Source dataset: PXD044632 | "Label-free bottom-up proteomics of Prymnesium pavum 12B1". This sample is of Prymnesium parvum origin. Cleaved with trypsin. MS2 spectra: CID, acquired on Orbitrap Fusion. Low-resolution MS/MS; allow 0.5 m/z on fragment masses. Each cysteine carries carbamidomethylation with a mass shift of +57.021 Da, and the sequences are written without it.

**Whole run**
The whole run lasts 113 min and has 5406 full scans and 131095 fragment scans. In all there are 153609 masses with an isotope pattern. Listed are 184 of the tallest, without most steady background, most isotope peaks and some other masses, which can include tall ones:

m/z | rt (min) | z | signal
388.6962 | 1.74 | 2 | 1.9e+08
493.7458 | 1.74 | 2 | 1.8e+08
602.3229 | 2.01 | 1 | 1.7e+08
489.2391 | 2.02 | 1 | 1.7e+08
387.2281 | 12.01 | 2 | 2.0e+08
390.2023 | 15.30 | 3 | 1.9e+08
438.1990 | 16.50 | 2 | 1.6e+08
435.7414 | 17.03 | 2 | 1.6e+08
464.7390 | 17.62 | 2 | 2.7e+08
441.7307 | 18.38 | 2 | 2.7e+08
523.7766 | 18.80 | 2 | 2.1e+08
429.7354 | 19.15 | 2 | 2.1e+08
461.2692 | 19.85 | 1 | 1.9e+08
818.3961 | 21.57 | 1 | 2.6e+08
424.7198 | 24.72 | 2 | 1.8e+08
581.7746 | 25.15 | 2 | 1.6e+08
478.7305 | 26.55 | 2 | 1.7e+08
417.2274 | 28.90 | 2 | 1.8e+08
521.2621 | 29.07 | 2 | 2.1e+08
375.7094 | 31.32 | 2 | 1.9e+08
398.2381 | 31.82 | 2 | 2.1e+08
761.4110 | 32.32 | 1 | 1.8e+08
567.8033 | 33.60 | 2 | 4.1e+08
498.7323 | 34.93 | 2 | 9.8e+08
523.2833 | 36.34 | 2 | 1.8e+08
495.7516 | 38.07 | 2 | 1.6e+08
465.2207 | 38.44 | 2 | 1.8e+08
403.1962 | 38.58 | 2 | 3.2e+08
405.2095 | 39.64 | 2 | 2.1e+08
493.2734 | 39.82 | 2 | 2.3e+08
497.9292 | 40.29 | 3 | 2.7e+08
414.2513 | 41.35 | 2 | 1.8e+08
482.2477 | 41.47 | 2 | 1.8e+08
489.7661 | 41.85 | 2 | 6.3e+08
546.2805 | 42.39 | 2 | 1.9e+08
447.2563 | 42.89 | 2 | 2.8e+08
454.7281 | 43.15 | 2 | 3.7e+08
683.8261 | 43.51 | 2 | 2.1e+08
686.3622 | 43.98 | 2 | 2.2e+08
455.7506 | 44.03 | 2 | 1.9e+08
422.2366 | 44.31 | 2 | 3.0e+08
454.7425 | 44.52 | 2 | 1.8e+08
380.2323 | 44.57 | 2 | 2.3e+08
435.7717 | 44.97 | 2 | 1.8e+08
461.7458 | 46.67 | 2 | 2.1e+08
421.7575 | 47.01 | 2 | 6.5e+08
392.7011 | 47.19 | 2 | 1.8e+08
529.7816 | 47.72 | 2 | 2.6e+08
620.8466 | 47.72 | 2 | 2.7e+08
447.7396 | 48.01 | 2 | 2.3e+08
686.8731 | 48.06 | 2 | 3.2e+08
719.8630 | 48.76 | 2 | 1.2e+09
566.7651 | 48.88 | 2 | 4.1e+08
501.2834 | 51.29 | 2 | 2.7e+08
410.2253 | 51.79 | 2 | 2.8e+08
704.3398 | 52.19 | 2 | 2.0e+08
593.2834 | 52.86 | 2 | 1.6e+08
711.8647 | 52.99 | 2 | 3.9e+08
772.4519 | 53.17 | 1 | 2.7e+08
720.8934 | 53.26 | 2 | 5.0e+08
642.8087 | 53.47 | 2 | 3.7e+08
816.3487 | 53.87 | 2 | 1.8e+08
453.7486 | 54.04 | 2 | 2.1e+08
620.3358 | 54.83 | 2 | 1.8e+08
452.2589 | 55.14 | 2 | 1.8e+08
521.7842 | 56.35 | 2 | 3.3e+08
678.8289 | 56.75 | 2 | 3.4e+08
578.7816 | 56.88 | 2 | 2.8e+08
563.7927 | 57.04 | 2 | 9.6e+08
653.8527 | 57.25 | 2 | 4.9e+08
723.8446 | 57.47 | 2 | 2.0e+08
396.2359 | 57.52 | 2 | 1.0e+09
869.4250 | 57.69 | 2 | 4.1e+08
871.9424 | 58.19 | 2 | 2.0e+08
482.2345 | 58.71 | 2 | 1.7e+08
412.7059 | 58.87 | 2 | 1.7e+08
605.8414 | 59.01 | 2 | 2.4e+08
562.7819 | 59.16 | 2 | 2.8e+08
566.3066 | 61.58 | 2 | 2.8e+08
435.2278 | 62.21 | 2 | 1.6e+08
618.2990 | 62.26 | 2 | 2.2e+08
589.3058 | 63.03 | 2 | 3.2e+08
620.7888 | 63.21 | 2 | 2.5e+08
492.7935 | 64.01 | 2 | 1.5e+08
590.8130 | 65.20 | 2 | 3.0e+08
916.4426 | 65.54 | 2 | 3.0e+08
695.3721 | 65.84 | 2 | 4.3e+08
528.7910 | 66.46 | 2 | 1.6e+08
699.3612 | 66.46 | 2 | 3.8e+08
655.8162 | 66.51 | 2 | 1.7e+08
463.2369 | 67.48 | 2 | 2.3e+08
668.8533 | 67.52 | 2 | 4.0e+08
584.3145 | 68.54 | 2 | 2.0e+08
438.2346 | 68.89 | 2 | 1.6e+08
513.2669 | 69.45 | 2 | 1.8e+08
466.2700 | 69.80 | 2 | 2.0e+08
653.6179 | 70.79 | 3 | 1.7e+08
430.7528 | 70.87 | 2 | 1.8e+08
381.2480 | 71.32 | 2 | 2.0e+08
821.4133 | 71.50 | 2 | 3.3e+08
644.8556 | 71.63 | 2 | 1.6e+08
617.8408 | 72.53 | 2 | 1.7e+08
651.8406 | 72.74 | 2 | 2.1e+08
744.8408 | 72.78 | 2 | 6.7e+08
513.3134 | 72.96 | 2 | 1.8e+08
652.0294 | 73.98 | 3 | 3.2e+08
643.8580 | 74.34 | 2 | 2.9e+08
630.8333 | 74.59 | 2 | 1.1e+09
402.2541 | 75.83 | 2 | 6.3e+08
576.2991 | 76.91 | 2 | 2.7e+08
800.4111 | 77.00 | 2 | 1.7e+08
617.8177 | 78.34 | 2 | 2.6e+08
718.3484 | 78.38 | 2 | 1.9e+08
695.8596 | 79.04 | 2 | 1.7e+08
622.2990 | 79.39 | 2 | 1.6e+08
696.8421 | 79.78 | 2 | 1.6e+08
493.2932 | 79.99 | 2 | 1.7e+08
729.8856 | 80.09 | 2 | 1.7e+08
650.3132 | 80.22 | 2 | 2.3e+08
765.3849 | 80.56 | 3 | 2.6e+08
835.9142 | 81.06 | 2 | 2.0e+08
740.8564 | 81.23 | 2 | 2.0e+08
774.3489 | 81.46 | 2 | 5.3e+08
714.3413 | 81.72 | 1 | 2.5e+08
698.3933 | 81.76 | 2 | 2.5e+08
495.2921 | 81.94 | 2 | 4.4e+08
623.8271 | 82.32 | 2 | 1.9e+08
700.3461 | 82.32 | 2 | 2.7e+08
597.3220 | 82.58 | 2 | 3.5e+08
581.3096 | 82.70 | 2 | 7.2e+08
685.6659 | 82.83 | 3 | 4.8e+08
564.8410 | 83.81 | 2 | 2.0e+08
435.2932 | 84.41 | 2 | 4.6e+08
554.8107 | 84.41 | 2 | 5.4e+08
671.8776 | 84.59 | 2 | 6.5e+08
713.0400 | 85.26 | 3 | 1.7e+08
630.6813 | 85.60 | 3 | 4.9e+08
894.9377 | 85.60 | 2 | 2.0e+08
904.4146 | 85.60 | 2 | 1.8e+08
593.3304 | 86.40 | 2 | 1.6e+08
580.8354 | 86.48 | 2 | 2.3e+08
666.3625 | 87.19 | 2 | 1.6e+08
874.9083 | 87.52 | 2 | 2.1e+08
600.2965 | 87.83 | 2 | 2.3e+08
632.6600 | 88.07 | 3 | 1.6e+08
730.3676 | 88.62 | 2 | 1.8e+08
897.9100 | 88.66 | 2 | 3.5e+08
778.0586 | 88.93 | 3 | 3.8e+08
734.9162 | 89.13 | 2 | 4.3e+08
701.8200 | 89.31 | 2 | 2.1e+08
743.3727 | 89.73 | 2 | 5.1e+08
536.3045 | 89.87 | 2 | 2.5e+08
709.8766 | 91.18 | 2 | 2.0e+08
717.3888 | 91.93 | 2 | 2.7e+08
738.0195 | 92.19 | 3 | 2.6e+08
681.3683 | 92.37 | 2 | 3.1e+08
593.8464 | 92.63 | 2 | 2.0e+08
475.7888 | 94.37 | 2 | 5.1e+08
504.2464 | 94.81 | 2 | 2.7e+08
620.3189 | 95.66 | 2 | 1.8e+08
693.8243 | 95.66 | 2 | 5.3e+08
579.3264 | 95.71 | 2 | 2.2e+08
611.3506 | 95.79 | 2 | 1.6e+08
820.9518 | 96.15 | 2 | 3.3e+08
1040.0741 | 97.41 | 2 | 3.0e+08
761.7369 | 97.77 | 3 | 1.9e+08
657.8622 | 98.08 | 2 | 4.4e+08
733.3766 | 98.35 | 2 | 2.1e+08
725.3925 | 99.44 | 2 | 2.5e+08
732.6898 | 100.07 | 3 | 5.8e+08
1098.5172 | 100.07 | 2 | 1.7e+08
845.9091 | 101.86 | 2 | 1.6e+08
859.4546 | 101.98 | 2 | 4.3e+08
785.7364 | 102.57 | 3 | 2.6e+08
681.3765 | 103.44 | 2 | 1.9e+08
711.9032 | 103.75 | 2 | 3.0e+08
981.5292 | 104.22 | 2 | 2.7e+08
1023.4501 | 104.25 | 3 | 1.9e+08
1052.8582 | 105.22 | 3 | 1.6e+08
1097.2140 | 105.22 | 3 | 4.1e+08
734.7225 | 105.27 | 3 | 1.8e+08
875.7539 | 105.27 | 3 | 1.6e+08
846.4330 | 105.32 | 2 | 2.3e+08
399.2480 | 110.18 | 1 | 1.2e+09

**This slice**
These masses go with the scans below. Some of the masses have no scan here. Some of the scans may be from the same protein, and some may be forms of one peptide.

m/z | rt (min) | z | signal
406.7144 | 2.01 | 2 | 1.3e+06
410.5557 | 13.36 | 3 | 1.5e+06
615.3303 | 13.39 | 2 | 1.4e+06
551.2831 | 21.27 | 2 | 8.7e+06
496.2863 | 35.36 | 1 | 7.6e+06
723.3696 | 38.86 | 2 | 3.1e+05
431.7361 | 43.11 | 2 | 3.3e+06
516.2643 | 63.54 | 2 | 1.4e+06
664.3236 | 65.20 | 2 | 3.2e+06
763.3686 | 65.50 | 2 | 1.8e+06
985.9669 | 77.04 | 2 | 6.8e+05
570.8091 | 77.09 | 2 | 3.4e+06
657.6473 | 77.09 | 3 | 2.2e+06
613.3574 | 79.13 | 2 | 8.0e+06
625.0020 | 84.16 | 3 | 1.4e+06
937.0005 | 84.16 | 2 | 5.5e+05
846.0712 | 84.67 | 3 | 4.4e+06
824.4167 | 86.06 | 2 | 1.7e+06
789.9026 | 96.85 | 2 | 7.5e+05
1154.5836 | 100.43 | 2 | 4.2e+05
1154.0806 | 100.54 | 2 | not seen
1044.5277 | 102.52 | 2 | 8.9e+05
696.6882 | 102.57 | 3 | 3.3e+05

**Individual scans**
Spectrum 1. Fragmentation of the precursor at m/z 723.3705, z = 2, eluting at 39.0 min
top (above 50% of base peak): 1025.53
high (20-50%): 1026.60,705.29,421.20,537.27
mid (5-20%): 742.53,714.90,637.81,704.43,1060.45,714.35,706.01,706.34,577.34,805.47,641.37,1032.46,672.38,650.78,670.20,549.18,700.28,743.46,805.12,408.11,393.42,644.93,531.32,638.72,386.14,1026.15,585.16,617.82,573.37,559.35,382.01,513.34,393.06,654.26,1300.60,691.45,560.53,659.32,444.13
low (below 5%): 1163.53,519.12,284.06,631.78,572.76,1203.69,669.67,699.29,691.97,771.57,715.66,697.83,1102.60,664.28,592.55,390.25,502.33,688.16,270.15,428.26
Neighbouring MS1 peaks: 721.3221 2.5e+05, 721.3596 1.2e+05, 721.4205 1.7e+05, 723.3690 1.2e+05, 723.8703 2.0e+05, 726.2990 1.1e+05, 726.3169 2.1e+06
Proposed sequence: [Acetyl]-VAAHPADTPASPAAK (fairly confident)
Protein: Amine oxidase (AB1Y20_010887, A0AB34ISK6)
Peak assignments:
ion	m/z
b3	284.06
y4	386.14
b4	421.20
y11^2	513.34
y7	641.37
b14^2	650.78
b7	704.43
p-18^2	714.35
y8	742.53
y8 13C	743.46
b8	805.47
y11	1025.53
a11	1032.46
b11	1060.45

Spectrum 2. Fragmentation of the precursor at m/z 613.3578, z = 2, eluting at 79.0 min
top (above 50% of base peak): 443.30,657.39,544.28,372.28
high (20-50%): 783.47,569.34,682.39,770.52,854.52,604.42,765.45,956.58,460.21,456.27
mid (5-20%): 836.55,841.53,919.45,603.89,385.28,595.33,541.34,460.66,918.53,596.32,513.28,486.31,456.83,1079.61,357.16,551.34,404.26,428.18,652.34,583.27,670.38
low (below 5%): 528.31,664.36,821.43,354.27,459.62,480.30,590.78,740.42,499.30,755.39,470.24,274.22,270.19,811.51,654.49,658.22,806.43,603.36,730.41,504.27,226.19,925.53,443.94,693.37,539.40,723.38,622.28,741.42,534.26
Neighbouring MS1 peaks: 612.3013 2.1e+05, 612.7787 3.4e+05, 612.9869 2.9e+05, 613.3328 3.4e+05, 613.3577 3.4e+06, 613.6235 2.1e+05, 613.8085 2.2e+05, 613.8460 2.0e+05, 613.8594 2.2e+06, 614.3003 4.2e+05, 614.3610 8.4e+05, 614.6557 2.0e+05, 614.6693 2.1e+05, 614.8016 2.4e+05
Proposed sequence: LGVDALITAPQK (confident)
Protein: alanine--glyoxylate transaminase (AB1Y20_022854, A0AB34JE10)
Peak assignments:
ion	m/z
b3	270.19
y3-18	354.27
a4	357.16
y3	372.28
b4	385.28
a5	428.18
y4	443.30
b5	456.27
y10^2	528.31
a6	541.34
y5	544.28
b6-18	551.34
b6	569.34
p-18^2	604.42
a7	654.49
y6	657.39
y6 13C	658.22
b7-18	664.36
b7	682.39
b8-18	765.45
y7	770.52
b8	783.47
b9-18	836.55
y8	841.53
b9	854.52
y9	956.58
b11	1079.61

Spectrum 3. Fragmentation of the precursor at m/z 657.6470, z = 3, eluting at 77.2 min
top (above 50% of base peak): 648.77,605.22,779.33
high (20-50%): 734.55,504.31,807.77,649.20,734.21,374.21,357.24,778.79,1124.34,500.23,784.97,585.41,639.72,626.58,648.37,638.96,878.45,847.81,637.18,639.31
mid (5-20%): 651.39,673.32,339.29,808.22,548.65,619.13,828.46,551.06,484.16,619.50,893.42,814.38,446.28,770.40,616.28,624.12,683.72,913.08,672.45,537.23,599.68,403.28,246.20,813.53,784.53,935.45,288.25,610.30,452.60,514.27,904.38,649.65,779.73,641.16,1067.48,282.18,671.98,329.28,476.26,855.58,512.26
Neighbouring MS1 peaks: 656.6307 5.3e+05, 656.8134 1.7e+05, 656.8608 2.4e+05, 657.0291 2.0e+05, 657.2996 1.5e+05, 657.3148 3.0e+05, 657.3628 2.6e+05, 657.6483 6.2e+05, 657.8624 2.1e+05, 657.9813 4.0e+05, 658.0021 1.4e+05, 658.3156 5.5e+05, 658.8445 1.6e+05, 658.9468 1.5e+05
Proposed sequence: DAMKETYDLGLETTQQK (confident)
Protein: alanine--glyoxylate transaminase (AB1Y20_022854, A0AB34JE10)
Peak assignments:
ion	m/z
b5^2	288.25
y3	403.28
b4	446.28
y8^2	452.60
y4	504.31
y5	605.22
b11^2 or y16^3	619.50
y11^2	648.77
b12^2	683.72
y6 or b13^2	734.21
b14^2	784.97
y8	904.38
b16^2	913.08
b9	1067.48
b10	1124.34

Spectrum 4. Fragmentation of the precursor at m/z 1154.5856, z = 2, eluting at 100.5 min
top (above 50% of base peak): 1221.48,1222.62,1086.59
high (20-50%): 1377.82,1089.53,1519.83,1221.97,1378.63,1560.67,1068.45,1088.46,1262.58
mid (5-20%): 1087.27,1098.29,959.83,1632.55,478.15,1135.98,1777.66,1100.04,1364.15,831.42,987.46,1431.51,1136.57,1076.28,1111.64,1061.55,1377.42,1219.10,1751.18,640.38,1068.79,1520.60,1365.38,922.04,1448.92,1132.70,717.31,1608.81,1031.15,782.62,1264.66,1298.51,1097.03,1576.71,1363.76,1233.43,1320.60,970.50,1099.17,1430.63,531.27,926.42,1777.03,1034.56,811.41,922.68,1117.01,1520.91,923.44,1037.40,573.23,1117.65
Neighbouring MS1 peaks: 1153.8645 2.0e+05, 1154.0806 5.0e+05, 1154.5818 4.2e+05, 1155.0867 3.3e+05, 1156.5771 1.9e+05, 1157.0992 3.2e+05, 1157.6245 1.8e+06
Proposed sequence: FVAAGTQIAAGVPFM[Oxidation]IGEPEGTK via the M+1 peak (fairly confident)
Protein: alanine--glyoxylate transaminase (AB1Y20_022854, A0AB34JE10)
Peak assignments:
ion	m/z
y5	531.27
y7	717.31
a9	831.42
b11-17	970.50
b11	987.46
y21^2	1031.15
b12-18	1068.45
b12	1086.59
y11	1221.48
y12	1320.60
y13	1377.82
y13 13C	1378.63
y14-18	1430.63
y14	1448.92
y15	1519.83
b18	1777.03

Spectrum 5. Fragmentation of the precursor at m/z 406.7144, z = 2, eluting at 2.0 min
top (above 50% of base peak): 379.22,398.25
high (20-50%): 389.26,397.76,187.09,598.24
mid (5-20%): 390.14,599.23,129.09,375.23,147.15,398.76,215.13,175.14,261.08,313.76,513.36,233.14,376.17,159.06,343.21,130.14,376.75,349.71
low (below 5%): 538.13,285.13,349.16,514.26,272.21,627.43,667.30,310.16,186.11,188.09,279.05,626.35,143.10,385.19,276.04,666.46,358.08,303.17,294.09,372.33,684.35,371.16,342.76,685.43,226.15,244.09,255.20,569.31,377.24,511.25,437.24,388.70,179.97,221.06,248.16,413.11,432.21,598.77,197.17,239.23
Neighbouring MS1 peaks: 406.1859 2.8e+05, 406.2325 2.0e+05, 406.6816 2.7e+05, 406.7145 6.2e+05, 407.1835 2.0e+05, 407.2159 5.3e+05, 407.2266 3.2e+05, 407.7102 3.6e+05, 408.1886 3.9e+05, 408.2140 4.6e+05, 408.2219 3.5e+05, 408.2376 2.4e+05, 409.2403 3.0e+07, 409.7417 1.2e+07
Proposed sequence: DALHTQK (fairly confident)
Protein: Glutamate--cysteine ligase (AB1Y20_020018, A0AB34JW61)
Peak assignments:
ion	m/z
y1-18	129.09
y1	147.15
a2	159.06
b2	187.09
a3	272.21
y5^2	313.76
p-18^2	397.76
b4	437.24
y4	513.36
b5	538.13
y5	626.35
b6	666.46

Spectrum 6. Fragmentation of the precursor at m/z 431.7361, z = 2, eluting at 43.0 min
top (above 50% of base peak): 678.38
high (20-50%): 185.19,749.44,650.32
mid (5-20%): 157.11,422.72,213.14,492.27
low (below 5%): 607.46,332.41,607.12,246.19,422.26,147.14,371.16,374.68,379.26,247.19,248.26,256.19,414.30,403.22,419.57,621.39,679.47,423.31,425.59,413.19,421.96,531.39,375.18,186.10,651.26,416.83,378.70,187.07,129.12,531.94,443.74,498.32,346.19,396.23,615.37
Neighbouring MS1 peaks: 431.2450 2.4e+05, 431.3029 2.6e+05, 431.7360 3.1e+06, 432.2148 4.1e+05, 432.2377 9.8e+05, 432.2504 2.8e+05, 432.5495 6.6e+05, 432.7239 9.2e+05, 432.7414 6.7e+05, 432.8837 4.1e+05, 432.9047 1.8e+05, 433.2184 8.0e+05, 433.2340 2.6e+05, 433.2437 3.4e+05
Proposed sequence: IAADLMTK (confident)
Protein: Glutamate--cysteine ligase (AB1Y20_020018, A0AB34JW61)
Peak assignments:
ion	m/z
y1	147.14
a2	157.11
b2	185.19
b3	256.19
b4	371.16
y3	379.26
p-18^2	422.72
y4	492.27
y5	607.46
y6	678.38
y6 13C	679.47
y7	749.44

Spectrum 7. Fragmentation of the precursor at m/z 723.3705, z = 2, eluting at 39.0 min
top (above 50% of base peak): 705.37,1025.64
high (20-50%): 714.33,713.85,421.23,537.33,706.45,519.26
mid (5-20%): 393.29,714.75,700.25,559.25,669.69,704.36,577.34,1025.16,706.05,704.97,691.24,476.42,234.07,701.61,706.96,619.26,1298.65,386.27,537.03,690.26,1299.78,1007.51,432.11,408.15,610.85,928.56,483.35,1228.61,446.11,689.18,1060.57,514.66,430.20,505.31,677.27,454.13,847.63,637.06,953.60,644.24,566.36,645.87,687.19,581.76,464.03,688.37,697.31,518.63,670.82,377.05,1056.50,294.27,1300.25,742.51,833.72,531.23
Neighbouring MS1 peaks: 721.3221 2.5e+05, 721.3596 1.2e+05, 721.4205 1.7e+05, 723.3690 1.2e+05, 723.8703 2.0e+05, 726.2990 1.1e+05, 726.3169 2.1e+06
The same precursor as scan 1 and at about the same time. Shared peaks include that scan's b4, b7, b11, y4, y8 and y11.
Proposed sequence: [Acetyl]-VAAHPADTPASPAAK (confident)
Protein: Amine oxidase (AB1Y20_010887, A0AB34ISK6)
Peak assignments:
ion	m/z
y4	386.27
a4	393.29
b4	421.23
y12^2	581.76
b7	704.36
p-18^2	714.33
y8	742.51
y10	928.56
y11-18	1007.51
y11	1025.64
b11	1060.57
b13	1228.61

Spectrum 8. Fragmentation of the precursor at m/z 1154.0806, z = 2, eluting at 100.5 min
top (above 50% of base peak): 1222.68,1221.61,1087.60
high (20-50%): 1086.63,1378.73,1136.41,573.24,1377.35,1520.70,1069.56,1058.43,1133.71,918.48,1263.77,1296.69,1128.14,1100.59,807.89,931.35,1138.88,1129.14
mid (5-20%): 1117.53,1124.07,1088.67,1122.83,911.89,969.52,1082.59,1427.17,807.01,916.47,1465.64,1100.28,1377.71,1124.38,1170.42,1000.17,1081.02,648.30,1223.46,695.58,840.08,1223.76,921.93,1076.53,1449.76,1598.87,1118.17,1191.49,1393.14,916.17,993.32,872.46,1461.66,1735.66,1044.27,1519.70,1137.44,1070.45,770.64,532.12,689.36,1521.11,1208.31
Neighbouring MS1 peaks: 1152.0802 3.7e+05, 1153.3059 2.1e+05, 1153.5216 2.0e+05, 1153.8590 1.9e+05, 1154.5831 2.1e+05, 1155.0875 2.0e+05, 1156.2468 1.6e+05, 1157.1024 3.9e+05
Proposed sequence: FVAAGTQIAAGVPFM[Oxidation]IGEPEGTK (tentative)
Protein: alanine--glyoxylate transaminase (AB1Y20_022854, A0AB34JE10), if the peptide is right
Peak assignments:
ion	m/z
y13^2	689.36
y18^2	931.35
b11-18	969.52
b12	1086.63
y10	1124.38
y11	1221.61
y13	1377.35
y15	1519.70

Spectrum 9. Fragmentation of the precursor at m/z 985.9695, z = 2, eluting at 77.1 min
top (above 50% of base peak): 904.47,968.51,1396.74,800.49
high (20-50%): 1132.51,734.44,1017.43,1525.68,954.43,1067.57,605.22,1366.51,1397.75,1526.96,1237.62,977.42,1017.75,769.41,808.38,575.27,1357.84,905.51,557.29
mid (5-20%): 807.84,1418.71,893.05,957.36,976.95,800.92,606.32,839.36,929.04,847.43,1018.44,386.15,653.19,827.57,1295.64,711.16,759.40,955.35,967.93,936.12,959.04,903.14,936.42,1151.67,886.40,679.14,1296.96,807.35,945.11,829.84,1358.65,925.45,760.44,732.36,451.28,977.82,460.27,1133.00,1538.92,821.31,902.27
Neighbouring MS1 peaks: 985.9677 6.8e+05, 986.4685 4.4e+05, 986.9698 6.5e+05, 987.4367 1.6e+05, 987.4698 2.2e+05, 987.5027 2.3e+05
Same neutral mass as scan 3, at another charge and at about the same time. The peaks in common include that scan's b9, y5 and y8.
Proposed sequence: DAMKETYDLGLETTQQK (confident)
Protein: alanine--glyoxylate transaminase (AB1Y20_022854, A0AB34JE10)
Peak assignments:
ion	m/z
y3-17	386.15
b5-18	557.29
b5	575.27
y5	605.22
y5 13C	606.32
y6	734.44
b7-18	821.31
y14^2	827.57
b7	839.36
y7	847.43
y8-18	886.40
y15^2	893.05
y8	904.47
y8 13C	905.51
b8-18	936.42
b8	954.43
b8 13C	955.35
p-18^2	976.95
y9	1017.43
b9	1067.57
y10	1132.51
b11	1237.62
y11	1295.64
b12	1366.51
y12	1396.74
y12 13C	1397.75
y13	1525.68

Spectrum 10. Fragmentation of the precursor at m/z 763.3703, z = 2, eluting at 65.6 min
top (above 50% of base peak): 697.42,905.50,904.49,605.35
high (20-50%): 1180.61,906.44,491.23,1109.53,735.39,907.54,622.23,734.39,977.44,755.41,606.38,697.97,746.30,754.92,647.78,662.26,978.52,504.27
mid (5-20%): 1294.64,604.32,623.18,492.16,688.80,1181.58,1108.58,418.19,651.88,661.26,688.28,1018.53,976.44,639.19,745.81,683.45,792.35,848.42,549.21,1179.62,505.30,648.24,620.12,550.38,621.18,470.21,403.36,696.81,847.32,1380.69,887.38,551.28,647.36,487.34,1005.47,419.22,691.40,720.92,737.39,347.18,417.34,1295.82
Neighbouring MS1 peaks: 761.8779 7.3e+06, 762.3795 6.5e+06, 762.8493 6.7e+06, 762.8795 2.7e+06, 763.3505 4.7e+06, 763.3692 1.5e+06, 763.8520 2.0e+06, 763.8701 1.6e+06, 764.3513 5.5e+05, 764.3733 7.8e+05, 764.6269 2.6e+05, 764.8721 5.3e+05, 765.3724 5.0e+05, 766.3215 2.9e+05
Against scan 3, this peptide measures about 445.19 Da lighter. Shared peaks include that scan's y3, y4, y5 and y8. Moved by the same mass: scan 3's b9 to 622.23 (b5 here).
Proposed sequence: ETYDLGLETTQQK (confident)
Protein: alanine--glyoxylate transaminase (AB1Y20_022854, A0AB34JE10)
Peak assignments:
ion	m/z
y3	403.36
b4-18	491.23
b4-18 13C	492.16
y4	504.27
b5-18	604.32
y5	605.35
y5 13C	606.38
b5	622.23
b6-18	661.26
y6	734.39
b7	792.35
y7	847.32
y8	904.49

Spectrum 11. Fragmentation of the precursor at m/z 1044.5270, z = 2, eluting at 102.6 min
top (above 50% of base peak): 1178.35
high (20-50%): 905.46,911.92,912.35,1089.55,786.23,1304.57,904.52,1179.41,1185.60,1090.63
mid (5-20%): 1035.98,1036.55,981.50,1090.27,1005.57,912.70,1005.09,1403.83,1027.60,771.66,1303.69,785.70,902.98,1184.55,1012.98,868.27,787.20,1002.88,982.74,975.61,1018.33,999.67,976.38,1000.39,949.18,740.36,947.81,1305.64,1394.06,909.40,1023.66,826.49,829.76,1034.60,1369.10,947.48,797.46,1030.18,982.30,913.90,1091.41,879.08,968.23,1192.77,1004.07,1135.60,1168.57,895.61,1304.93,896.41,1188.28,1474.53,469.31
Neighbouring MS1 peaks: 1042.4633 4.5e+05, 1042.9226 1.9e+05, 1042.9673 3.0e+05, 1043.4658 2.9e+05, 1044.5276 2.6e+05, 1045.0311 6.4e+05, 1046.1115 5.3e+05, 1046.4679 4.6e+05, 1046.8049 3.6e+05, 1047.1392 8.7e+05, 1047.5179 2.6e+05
Proposed sequence: LSTALEAVTINAPDWETTR (tentative)
Protein: Phospholipid/glycerol acyltransferase domain-containing protein (AB1Y20_009059, A0AB34JZN5), if the peptide is right
Peak assignments:
ion	m/z
b8	785.70
y7	904.52
y8	975.61
b10-18	981.50
b10-18 13C	982.30
b10	999.67
y9	1089.55
b12 or y10-18	1184.55
y10-17	1185.60
y11	1303.69

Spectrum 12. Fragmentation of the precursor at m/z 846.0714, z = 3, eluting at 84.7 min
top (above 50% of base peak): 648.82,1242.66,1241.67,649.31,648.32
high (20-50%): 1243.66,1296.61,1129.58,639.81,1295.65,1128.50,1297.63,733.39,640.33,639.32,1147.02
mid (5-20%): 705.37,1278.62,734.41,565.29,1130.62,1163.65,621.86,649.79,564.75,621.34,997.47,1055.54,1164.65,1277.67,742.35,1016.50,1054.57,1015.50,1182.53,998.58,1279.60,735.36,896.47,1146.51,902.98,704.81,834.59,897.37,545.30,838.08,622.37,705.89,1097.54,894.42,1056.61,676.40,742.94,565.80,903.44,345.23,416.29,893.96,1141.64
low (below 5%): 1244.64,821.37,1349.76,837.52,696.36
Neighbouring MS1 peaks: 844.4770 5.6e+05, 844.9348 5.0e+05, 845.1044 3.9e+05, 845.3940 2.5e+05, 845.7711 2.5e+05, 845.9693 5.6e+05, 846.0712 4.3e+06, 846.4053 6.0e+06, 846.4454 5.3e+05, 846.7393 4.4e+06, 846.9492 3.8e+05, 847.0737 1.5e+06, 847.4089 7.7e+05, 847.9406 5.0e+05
Proposed sequence: ETYNAEHAVIIPGSGTYGMEAVAR (confident)
Protein: alanine--glyoxylate transaminase (AB1Y20_022854, A0AB34JE10)
Peak assignments:
ion	m/z
y3	345.23
y4	416.29
y5	545.30
b10^2	564.75
b11^2	621.34
y13^2	648.32
y6	676.40
y14^2	704.81
y7	733.39
b14^2	742.35
b16^2	821.37
y17-18^2	837.52
y8	896.47
y9	997.47
y9 13C	998.58
b9	1015.50
y10	1054.57
b10	1128.50
y11	1141.64
b22^2	1146.51
b11	1241.67
y13-17	1278.62
y13-17 13C	1279.60
y13	1295.65

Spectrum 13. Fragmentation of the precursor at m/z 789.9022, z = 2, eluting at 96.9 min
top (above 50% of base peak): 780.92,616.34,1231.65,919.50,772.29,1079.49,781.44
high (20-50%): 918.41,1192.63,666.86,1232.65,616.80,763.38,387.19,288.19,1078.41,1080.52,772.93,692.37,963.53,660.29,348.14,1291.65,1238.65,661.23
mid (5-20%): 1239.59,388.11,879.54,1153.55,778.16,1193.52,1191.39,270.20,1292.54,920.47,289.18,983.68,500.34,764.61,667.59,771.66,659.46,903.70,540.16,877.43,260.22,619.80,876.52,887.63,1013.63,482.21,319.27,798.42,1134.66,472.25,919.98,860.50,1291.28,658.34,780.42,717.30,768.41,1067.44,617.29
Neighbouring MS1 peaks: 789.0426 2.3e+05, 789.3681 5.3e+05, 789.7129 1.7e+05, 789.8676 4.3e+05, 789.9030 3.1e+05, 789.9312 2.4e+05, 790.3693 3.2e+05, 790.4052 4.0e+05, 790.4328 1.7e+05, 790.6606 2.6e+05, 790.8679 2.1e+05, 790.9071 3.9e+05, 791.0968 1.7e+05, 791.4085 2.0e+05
Proposed sequence: VFTPEEIAPYIGDK (confident)
Protein: Cytochrome b5 heme-binding domain-containing protein (AB1Y20_013967, A0AB34IEQ1)
Peak assignments:
ion	m/z
y3	319.27
b3	348.14
y11^2	616.34
y12^2	666.86
y6	692.37
y7	763.38
p-18^2	780.92
b7-18	798.42
y8	876.52
b8	887.63
y10	1134.66
y11	1231.65
y11 13C	1232.65

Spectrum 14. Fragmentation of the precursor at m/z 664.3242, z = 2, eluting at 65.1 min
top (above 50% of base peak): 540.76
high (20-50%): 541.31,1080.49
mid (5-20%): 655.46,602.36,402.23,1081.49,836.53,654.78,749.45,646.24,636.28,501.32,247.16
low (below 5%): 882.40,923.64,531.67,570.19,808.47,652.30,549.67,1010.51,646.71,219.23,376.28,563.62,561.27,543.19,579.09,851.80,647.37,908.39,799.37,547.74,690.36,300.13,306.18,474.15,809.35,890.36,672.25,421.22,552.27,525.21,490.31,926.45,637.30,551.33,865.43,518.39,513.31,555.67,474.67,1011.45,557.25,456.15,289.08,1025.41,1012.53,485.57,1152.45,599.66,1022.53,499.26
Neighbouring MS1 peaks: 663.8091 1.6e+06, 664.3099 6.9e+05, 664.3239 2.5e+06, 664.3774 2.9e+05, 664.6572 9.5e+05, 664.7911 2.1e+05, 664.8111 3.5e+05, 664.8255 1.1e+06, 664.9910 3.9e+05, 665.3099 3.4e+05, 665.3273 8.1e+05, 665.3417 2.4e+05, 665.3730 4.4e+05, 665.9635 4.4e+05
Proposed sequence: STESSSFTVNLR (confident)
Protein: alanine--glyoxylate transaminase (AB1Y20_022854, A0AB34JE10)
Peak assignments:
ion	m/z
b3-18	300.13
y3	402.23
b5-18	474.15
y4	501.32
b6	579.09
y5	602.36
p-18^2	655.46
y6	749.45
a8	799.37
y7	836.53
b9-18	908.39
y8	923.64
b9	926.45
y9	1010.51
y9 13C	1011.45

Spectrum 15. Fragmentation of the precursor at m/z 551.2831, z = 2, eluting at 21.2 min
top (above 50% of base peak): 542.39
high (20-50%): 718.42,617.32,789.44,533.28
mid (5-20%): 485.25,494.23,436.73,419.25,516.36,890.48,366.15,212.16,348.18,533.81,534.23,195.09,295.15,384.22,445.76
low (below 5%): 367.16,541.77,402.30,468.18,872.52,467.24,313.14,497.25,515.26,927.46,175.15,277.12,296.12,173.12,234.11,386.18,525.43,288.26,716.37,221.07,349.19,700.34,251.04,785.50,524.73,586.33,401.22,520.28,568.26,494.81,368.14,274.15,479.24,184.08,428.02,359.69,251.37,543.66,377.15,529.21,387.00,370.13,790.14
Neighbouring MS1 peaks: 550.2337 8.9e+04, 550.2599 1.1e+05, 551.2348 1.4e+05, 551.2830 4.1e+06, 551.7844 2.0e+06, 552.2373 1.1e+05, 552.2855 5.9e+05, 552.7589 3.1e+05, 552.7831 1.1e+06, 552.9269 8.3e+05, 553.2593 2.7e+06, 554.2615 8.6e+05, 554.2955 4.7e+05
Proposed sequence: NPTATTNNLR (confident)
Protein: alanine--glyoxylate transaminase (AB1Y20_022854, A0AB34JE10)
Peak assignments:
ion	m/z
y1	175.15
b2-17	195.09
b2	212.16
b3-18	295.15
b3	313.14
b4-18	366.15
y3	402.30
y8-18^2	436.73
y8^2	445.76
b5-18	467.24
b5-17	468.18
b5	485.25
y9^2	494.23
y4	516.36
p-18^2	542.39
y5	617.32
y6	718.42
y7	789.44
y8-18	872.52
y8	890.48
b9	927.46

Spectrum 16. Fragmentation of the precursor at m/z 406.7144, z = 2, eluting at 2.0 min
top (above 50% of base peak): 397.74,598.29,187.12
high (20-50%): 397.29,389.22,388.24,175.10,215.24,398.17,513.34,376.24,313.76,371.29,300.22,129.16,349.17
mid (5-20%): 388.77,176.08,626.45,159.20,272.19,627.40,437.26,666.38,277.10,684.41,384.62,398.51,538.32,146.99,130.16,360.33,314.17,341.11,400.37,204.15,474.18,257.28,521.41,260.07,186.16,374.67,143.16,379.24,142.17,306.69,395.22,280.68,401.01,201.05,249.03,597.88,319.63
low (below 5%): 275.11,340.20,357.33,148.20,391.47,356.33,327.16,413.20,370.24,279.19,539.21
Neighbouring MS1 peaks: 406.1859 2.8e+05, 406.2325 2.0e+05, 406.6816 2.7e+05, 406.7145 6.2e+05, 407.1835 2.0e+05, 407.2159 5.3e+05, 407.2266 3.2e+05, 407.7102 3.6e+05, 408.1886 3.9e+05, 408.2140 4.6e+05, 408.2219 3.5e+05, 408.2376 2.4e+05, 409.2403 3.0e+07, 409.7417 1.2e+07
The same precursor as scan 5 and at about the same time. The peaks in common include scan 5's b2, b4, b5, b6, y4, y5 and y5^2.
Proposed sequence: DALHTQK (confident)
Protein: Glutamate--cysteine ligase (AB1Y20_020018, A0AB34JW61)
Peak assignments:
ion	m/z
y1-18	129.16
a2	159.20
b2	187.12
a3	272.19
b3	300.22
y5^2	313.76
y3	376.24
p-18^2	397.74
b4	437.26
y4	513.34
b5	538.32
b5 13C	539.21
y5	626.45
b6	666.38

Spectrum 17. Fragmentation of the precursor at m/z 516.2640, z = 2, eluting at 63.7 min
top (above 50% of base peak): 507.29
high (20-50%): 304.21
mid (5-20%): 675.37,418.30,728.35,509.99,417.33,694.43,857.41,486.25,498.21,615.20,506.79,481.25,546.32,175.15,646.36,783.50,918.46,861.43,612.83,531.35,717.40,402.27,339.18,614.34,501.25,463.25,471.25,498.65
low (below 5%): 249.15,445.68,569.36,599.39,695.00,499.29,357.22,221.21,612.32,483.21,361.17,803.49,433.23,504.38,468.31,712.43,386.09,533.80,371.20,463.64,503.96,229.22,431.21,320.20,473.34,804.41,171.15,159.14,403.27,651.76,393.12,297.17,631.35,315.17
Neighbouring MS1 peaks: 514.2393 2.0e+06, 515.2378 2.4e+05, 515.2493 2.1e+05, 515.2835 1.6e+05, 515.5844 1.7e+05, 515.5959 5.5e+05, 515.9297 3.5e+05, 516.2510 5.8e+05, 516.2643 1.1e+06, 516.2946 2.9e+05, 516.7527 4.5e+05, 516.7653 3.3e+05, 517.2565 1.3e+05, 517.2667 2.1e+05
Proposed sequence: LGGSADIGWR (confident)
Protein: Glutamate--cysteine ligase (AB1Y20_020018, A0AB34JW61)
Peak assignments:
ion	m/z
imm W	159.14
b2	171.15
y1	175.15
b4-18	297.17
b4	315.17
y2	361.17
y3	418.30
y8^2	431.21
b6-18	483.21
b6	501.25
p-18^2	507.29
y4	531.35
b7	614.34
y5	646.36
y6	717.40
b9	857.41
y8	861.43
y9	918.46

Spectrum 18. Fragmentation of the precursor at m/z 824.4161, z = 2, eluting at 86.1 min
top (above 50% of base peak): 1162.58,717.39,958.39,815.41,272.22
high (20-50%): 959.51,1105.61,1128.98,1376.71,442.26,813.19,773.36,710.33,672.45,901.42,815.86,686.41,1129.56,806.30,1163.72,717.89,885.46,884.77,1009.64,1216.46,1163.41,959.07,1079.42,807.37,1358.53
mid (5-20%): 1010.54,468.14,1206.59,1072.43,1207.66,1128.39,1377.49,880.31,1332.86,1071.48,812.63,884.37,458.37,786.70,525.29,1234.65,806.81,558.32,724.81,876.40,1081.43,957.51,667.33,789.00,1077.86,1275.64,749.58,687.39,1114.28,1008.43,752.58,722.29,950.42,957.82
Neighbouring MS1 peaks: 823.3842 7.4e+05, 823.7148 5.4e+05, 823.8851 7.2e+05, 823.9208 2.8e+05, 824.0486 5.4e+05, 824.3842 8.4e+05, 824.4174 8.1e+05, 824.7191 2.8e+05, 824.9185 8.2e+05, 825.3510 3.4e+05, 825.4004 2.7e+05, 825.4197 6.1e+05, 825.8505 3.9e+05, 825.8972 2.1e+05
Proposed sequence: TITGLGFGQSDEGLPR (confident)
Protein: Cilia- and flagella-associated protein 251 (AB1Y20_009940, A0AB34K5Z7)
Peak assignments:
ion	m/z
y2	272.22
y4	442.26
a5	458.37
b6-18	525.29
b7-18	672.45
y6	686.41
y6 13C	687.39
y14^2	717.39
y7	773.36
p-18^2	815.41
y8	901.42
y9	958.39
y10	1105.61
y11	1162.58
y11 13C	1163.41
b12	1206.59
y12	1275.64
b14	1376.71

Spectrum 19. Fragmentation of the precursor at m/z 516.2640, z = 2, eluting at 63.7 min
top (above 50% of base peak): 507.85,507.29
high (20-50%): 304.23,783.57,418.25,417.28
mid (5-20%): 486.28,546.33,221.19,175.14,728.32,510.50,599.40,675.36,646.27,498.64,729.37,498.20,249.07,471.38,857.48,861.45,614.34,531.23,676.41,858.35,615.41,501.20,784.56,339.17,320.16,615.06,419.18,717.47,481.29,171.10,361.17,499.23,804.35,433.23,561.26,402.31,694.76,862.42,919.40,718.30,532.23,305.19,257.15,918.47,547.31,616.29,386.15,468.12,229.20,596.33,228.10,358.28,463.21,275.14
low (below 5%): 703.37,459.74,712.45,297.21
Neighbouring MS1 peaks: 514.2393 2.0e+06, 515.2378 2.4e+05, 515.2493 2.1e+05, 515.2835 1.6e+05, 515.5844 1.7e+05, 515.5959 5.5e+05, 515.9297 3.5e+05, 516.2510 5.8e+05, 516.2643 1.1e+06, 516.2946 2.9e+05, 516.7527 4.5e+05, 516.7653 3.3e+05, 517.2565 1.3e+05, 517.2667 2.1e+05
The same precursor as scan 17 and at about the same time. The peaks in common include that scan's y1, y2, y3, y4, y5, y6, y8 and y9.
Proposed sequence: LGGSADIGWR (confident)
Protein: Glutamate--cysteine ligase (AB1Y20_020018, A0AB34JW61)
Peak assignments:
ion	m/z
b2	171.10
y1	175.14
b3	228.10
b4-18	297.21
a5	358.28
y2	361.17
b5	386.15
y3	418.25
y3 13C	419.18
y9^2	459.74
b6	501.20
p-18^2	507.29
y4	531.23
b7-18	596.33
b7	614.34
y5	646.27
y6	717.47
y7	804.35
b9	857.48
y8	861.45
y8 13C	862.42
y9	918.47

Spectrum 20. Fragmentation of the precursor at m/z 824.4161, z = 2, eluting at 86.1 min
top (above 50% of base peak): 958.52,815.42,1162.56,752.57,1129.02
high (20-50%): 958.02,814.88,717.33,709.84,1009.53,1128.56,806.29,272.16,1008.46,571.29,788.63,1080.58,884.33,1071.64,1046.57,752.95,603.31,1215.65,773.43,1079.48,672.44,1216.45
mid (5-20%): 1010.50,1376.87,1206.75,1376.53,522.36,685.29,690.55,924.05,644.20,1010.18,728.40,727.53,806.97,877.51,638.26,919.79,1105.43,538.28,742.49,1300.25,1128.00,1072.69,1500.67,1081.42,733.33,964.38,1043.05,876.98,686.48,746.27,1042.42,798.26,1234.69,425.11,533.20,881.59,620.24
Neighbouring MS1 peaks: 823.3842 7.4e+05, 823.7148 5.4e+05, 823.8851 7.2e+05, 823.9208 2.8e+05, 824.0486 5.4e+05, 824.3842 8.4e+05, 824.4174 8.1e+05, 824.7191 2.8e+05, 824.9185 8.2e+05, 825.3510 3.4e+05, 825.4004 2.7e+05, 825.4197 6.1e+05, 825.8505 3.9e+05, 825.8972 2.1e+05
Same precursor as scan 18 and at about the same time. Shared peaks include that scan's b14, y2, y7, y9, y10, y11 and y14^2.
Proposed sequence: TITGLGFGQSDEGLPR (confident)
Protein: Cilia- and flagella-associated protein 251 (AB1Y20_009940, A0AB34K5Z7)
Peak assignments:
ion	m/z
y2	272.16
y5	571.29
y12^2	638.26
b7-18	672.44
y14^2	717.33
y7	773.43
p-18^2	815.42
y9	958.52
y10	1105.43
y11	1162.56
b14	1376.53

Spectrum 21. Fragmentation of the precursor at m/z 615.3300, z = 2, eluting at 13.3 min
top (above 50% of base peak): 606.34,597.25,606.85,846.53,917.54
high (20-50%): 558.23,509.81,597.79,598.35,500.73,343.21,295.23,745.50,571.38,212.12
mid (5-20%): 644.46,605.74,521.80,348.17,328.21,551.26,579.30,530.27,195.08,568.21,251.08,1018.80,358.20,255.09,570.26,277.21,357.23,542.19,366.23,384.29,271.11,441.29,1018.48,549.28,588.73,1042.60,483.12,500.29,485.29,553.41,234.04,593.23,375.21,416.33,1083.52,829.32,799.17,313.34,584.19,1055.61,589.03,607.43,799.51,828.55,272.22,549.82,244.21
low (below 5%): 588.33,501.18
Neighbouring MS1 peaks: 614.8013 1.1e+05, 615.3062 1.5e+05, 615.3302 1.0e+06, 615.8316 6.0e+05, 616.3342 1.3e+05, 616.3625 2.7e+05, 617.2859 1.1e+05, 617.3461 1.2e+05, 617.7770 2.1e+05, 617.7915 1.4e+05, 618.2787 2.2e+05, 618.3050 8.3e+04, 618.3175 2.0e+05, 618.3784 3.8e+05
Compared with scan 15, the neutral mass is about 128.09 Da heavier. Recurring here: that scan's b2, b3 and b5. Moved by the same mass: scan 15's y3 to 530.27 (y4 here), y4 to 644.46 (y5 here), y5 to 745.50 (y6 here), y6 to 846.53 (y7 here), y7 to 917.54 (y8 here).
Proposed sequence: NPTATTNNLRK (confident)
Protein: alanine--glyoxylate transaminase (AB1Y20_022854, A0AB34JE10)
Peak assignments:
ion	m/z
b2-17	195.08
b2	212.12
b3-18	295.23
b3	313.34
b4-18	366.23
b4	384.29
y3	416.33
b5	485.29
y9^2	509.81
y4	530.27
y10^2	558.23
b6-18	568.21
p-18^2	606.34
y5	644.46
y6	745.50
y7-18	828.55
y7	846.53
y8	917.54
y9	1018.48
a10	1055.61
b10	1083.52

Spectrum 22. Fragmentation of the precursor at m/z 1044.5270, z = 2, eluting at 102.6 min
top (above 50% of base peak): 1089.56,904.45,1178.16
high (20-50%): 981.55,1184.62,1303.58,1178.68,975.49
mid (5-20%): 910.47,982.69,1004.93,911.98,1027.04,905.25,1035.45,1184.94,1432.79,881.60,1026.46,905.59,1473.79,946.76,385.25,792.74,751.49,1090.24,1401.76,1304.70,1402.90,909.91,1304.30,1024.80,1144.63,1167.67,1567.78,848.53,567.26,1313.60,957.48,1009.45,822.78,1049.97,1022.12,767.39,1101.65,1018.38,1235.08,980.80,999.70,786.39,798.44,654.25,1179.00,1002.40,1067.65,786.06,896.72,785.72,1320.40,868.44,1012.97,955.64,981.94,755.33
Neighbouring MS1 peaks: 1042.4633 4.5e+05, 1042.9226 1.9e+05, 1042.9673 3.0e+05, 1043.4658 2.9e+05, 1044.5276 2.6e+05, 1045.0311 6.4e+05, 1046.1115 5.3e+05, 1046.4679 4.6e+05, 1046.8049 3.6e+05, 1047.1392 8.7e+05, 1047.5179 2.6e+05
Proposed sequence: LSTALEAVTINAPDWETTR (fairly confident)
Protein: Phospholipid/glycerol acyltransferase domain-containing protein (AB1Y20_009059, A0AB34JZN5)
Peak assignments:
ion	m/z
b8-18	767.39
b9-18	868.44
y7	904.45
y8-18	957.48
y8	975.49
b10-18	981.55
b10	999.70
p-18^2	1035.45
y9	1089.56
b12-17	1167.67
b12	1184.62
y11	1303.58
y13	1473.79

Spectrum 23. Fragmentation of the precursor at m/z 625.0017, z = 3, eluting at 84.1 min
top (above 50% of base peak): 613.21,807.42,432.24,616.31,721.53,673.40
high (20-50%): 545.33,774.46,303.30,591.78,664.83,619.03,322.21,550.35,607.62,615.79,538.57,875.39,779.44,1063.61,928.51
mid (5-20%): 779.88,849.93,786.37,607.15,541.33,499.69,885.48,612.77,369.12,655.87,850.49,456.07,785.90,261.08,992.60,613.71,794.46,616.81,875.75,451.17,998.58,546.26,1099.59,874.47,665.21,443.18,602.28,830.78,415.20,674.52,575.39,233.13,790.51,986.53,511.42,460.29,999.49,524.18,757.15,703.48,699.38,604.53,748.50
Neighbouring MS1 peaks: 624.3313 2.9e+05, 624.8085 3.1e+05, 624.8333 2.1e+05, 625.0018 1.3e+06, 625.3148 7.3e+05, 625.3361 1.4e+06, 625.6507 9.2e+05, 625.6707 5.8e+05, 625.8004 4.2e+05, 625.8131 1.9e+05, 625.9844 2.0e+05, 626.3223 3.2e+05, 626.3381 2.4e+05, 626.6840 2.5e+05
Proposed sequence: KLESQIGELTTQLEQR (confident)
Protein: Glutamate--cysteine ligase (AB1Y20_020018, A0AB34JW61)
Peak assignments:
ion	m/z
y2	303.30
y3-17	415.20
y3	432.24
b8^2	443.18
b10-18^2	541.33
y4	545.33
y4 13C	546.26
b10^2 or y9-18^2	550.35
p-18^3	619.03
b12-18^2	655.87
b12^2	664.83
y5	673.40
y5 13C	674.52
b6 or y12-18^2	699.38
b13^2	721.53
y6	774.46
b14^2	785.90
b15^2	849.93
y7	875.39
b8	885.48
b9	998.58
b9 13C	999.49
b10	1099.59

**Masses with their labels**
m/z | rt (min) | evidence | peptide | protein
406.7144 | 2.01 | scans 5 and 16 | DALHTQK | Glutamate--cysteine ligase (A0AB34JW61)
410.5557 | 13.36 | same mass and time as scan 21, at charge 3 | NPTATTNNLRK | alanine--glyoxylate transaminase (A0AB34JE10)
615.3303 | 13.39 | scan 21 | NPTATTNNLRK | alanine--glyoxylate transaminase (A0AB34JE10)
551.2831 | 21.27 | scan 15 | NPTATTNNLR | alanine--glyoxylate transaminase (A0AB34JE10)
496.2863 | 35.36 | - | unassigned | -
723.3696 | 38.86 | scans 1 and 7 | [Acetyl]-VAAHPADTPASPAAK | Amine oxidase (A0AB34ISK6)
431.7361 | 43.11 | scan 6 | IAADLMTK | Glutamate--cysteine ligase (A0AB34JW61)
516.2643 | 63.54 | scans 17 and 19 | LGGSADIGWR | Glutamate--cysteine ligase (A0AB34JW61)
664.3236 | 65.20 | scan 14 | STESSSFTVNLR | alanine--glyoxylate transaminase (A0AB34JE10)
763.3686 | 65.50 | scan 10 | ETYDLGLETTQQK | alanine--glyoxylate transaminase (A0AB34JE10)
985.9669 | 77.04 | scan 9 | DAMKETYDLGLETTQQK | alanine--glyoxylate transaminase (A0AB34JE10)
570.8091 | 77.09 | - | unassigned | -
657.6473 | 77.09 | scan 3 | DAMKETYDLGLETTQQK | alanine--glyoxylate transaminase (A0AB34JE10)
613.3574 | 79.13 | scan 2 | LGVDALITAPQK | alanine--glyoxylate transaminase (A0AB34JE10)
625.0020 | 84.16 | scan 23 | KLESQIGELTTQLEQR | Glutamate--cysteine ligase (A0AB34JW61)
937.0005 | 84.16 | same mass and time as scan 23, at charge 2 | KLESQIGELTTQLEQR | Glutamate--cysteine ligase (A0AB34JW61)
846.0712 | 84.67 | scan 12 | ETYNAEHAVIIPGSGTYGMEAVAR | alanine--glyoxylate transaminase (A0AB34JE10)
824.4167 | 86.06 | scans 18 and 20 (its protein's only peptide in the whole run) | TITGLGFGQSDEGLPR | Cilia- and flagella-associated protein 251 (A0AB34K5Z7) (rests on one peptide)
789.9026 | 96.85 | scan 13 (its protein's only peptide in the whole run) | VFTPEEIAPYIGDK | Cytochrome b5 heme-binding domain-containing protein (A0AB34IEQ1) (rests on one peptide)
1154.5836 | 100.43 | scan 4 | FVAAGTQIAAGVPFM[Oxidation]IGEPEGTK via the M+1 peak | alanine--glyoxylate transaminase (A0AB34JE10)
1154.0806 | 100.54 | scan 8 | FVAAGTQIAAGVPFM[Oxidation]IGEPEGTK (only a guess) | alanine--glyoxylate transaminase (A0AB34JE10), if the peptide is right
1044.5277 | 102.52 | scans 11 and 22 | LSTALEAVTINAPDWETTR | Phospholipid/glycerol acyltransferase domain-containing protein (A0AB34JZN5)
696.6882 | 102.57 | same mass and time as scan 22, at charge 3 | LSTALEAVTINAPDWETTR | Phospholipid/glycerol acyltransferase domain-containing protein (A0AB34JZN5)

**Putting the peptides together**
- Scans 2, 3, 4, 9, 10, 12, 14, 15 and 21: 8 peptides of alanine--glyoxylate transaminase (AB1Y20_022854, A0AB34JE10). These scans cover residues 84-107, 226-237, 260-271, 301-317, 362-384 and 398-408 of its 415 residues. Scan 8 may belong here too.
- Scans 5, 6, 16, 17, 19 and 23: 4 peptides of Glutamate--cysteine ligase (AB1Y20_020018, A0AB34JW61). These scans cover residues 465-474, 528-534, 656-663 and 728-743 of its 774 residues.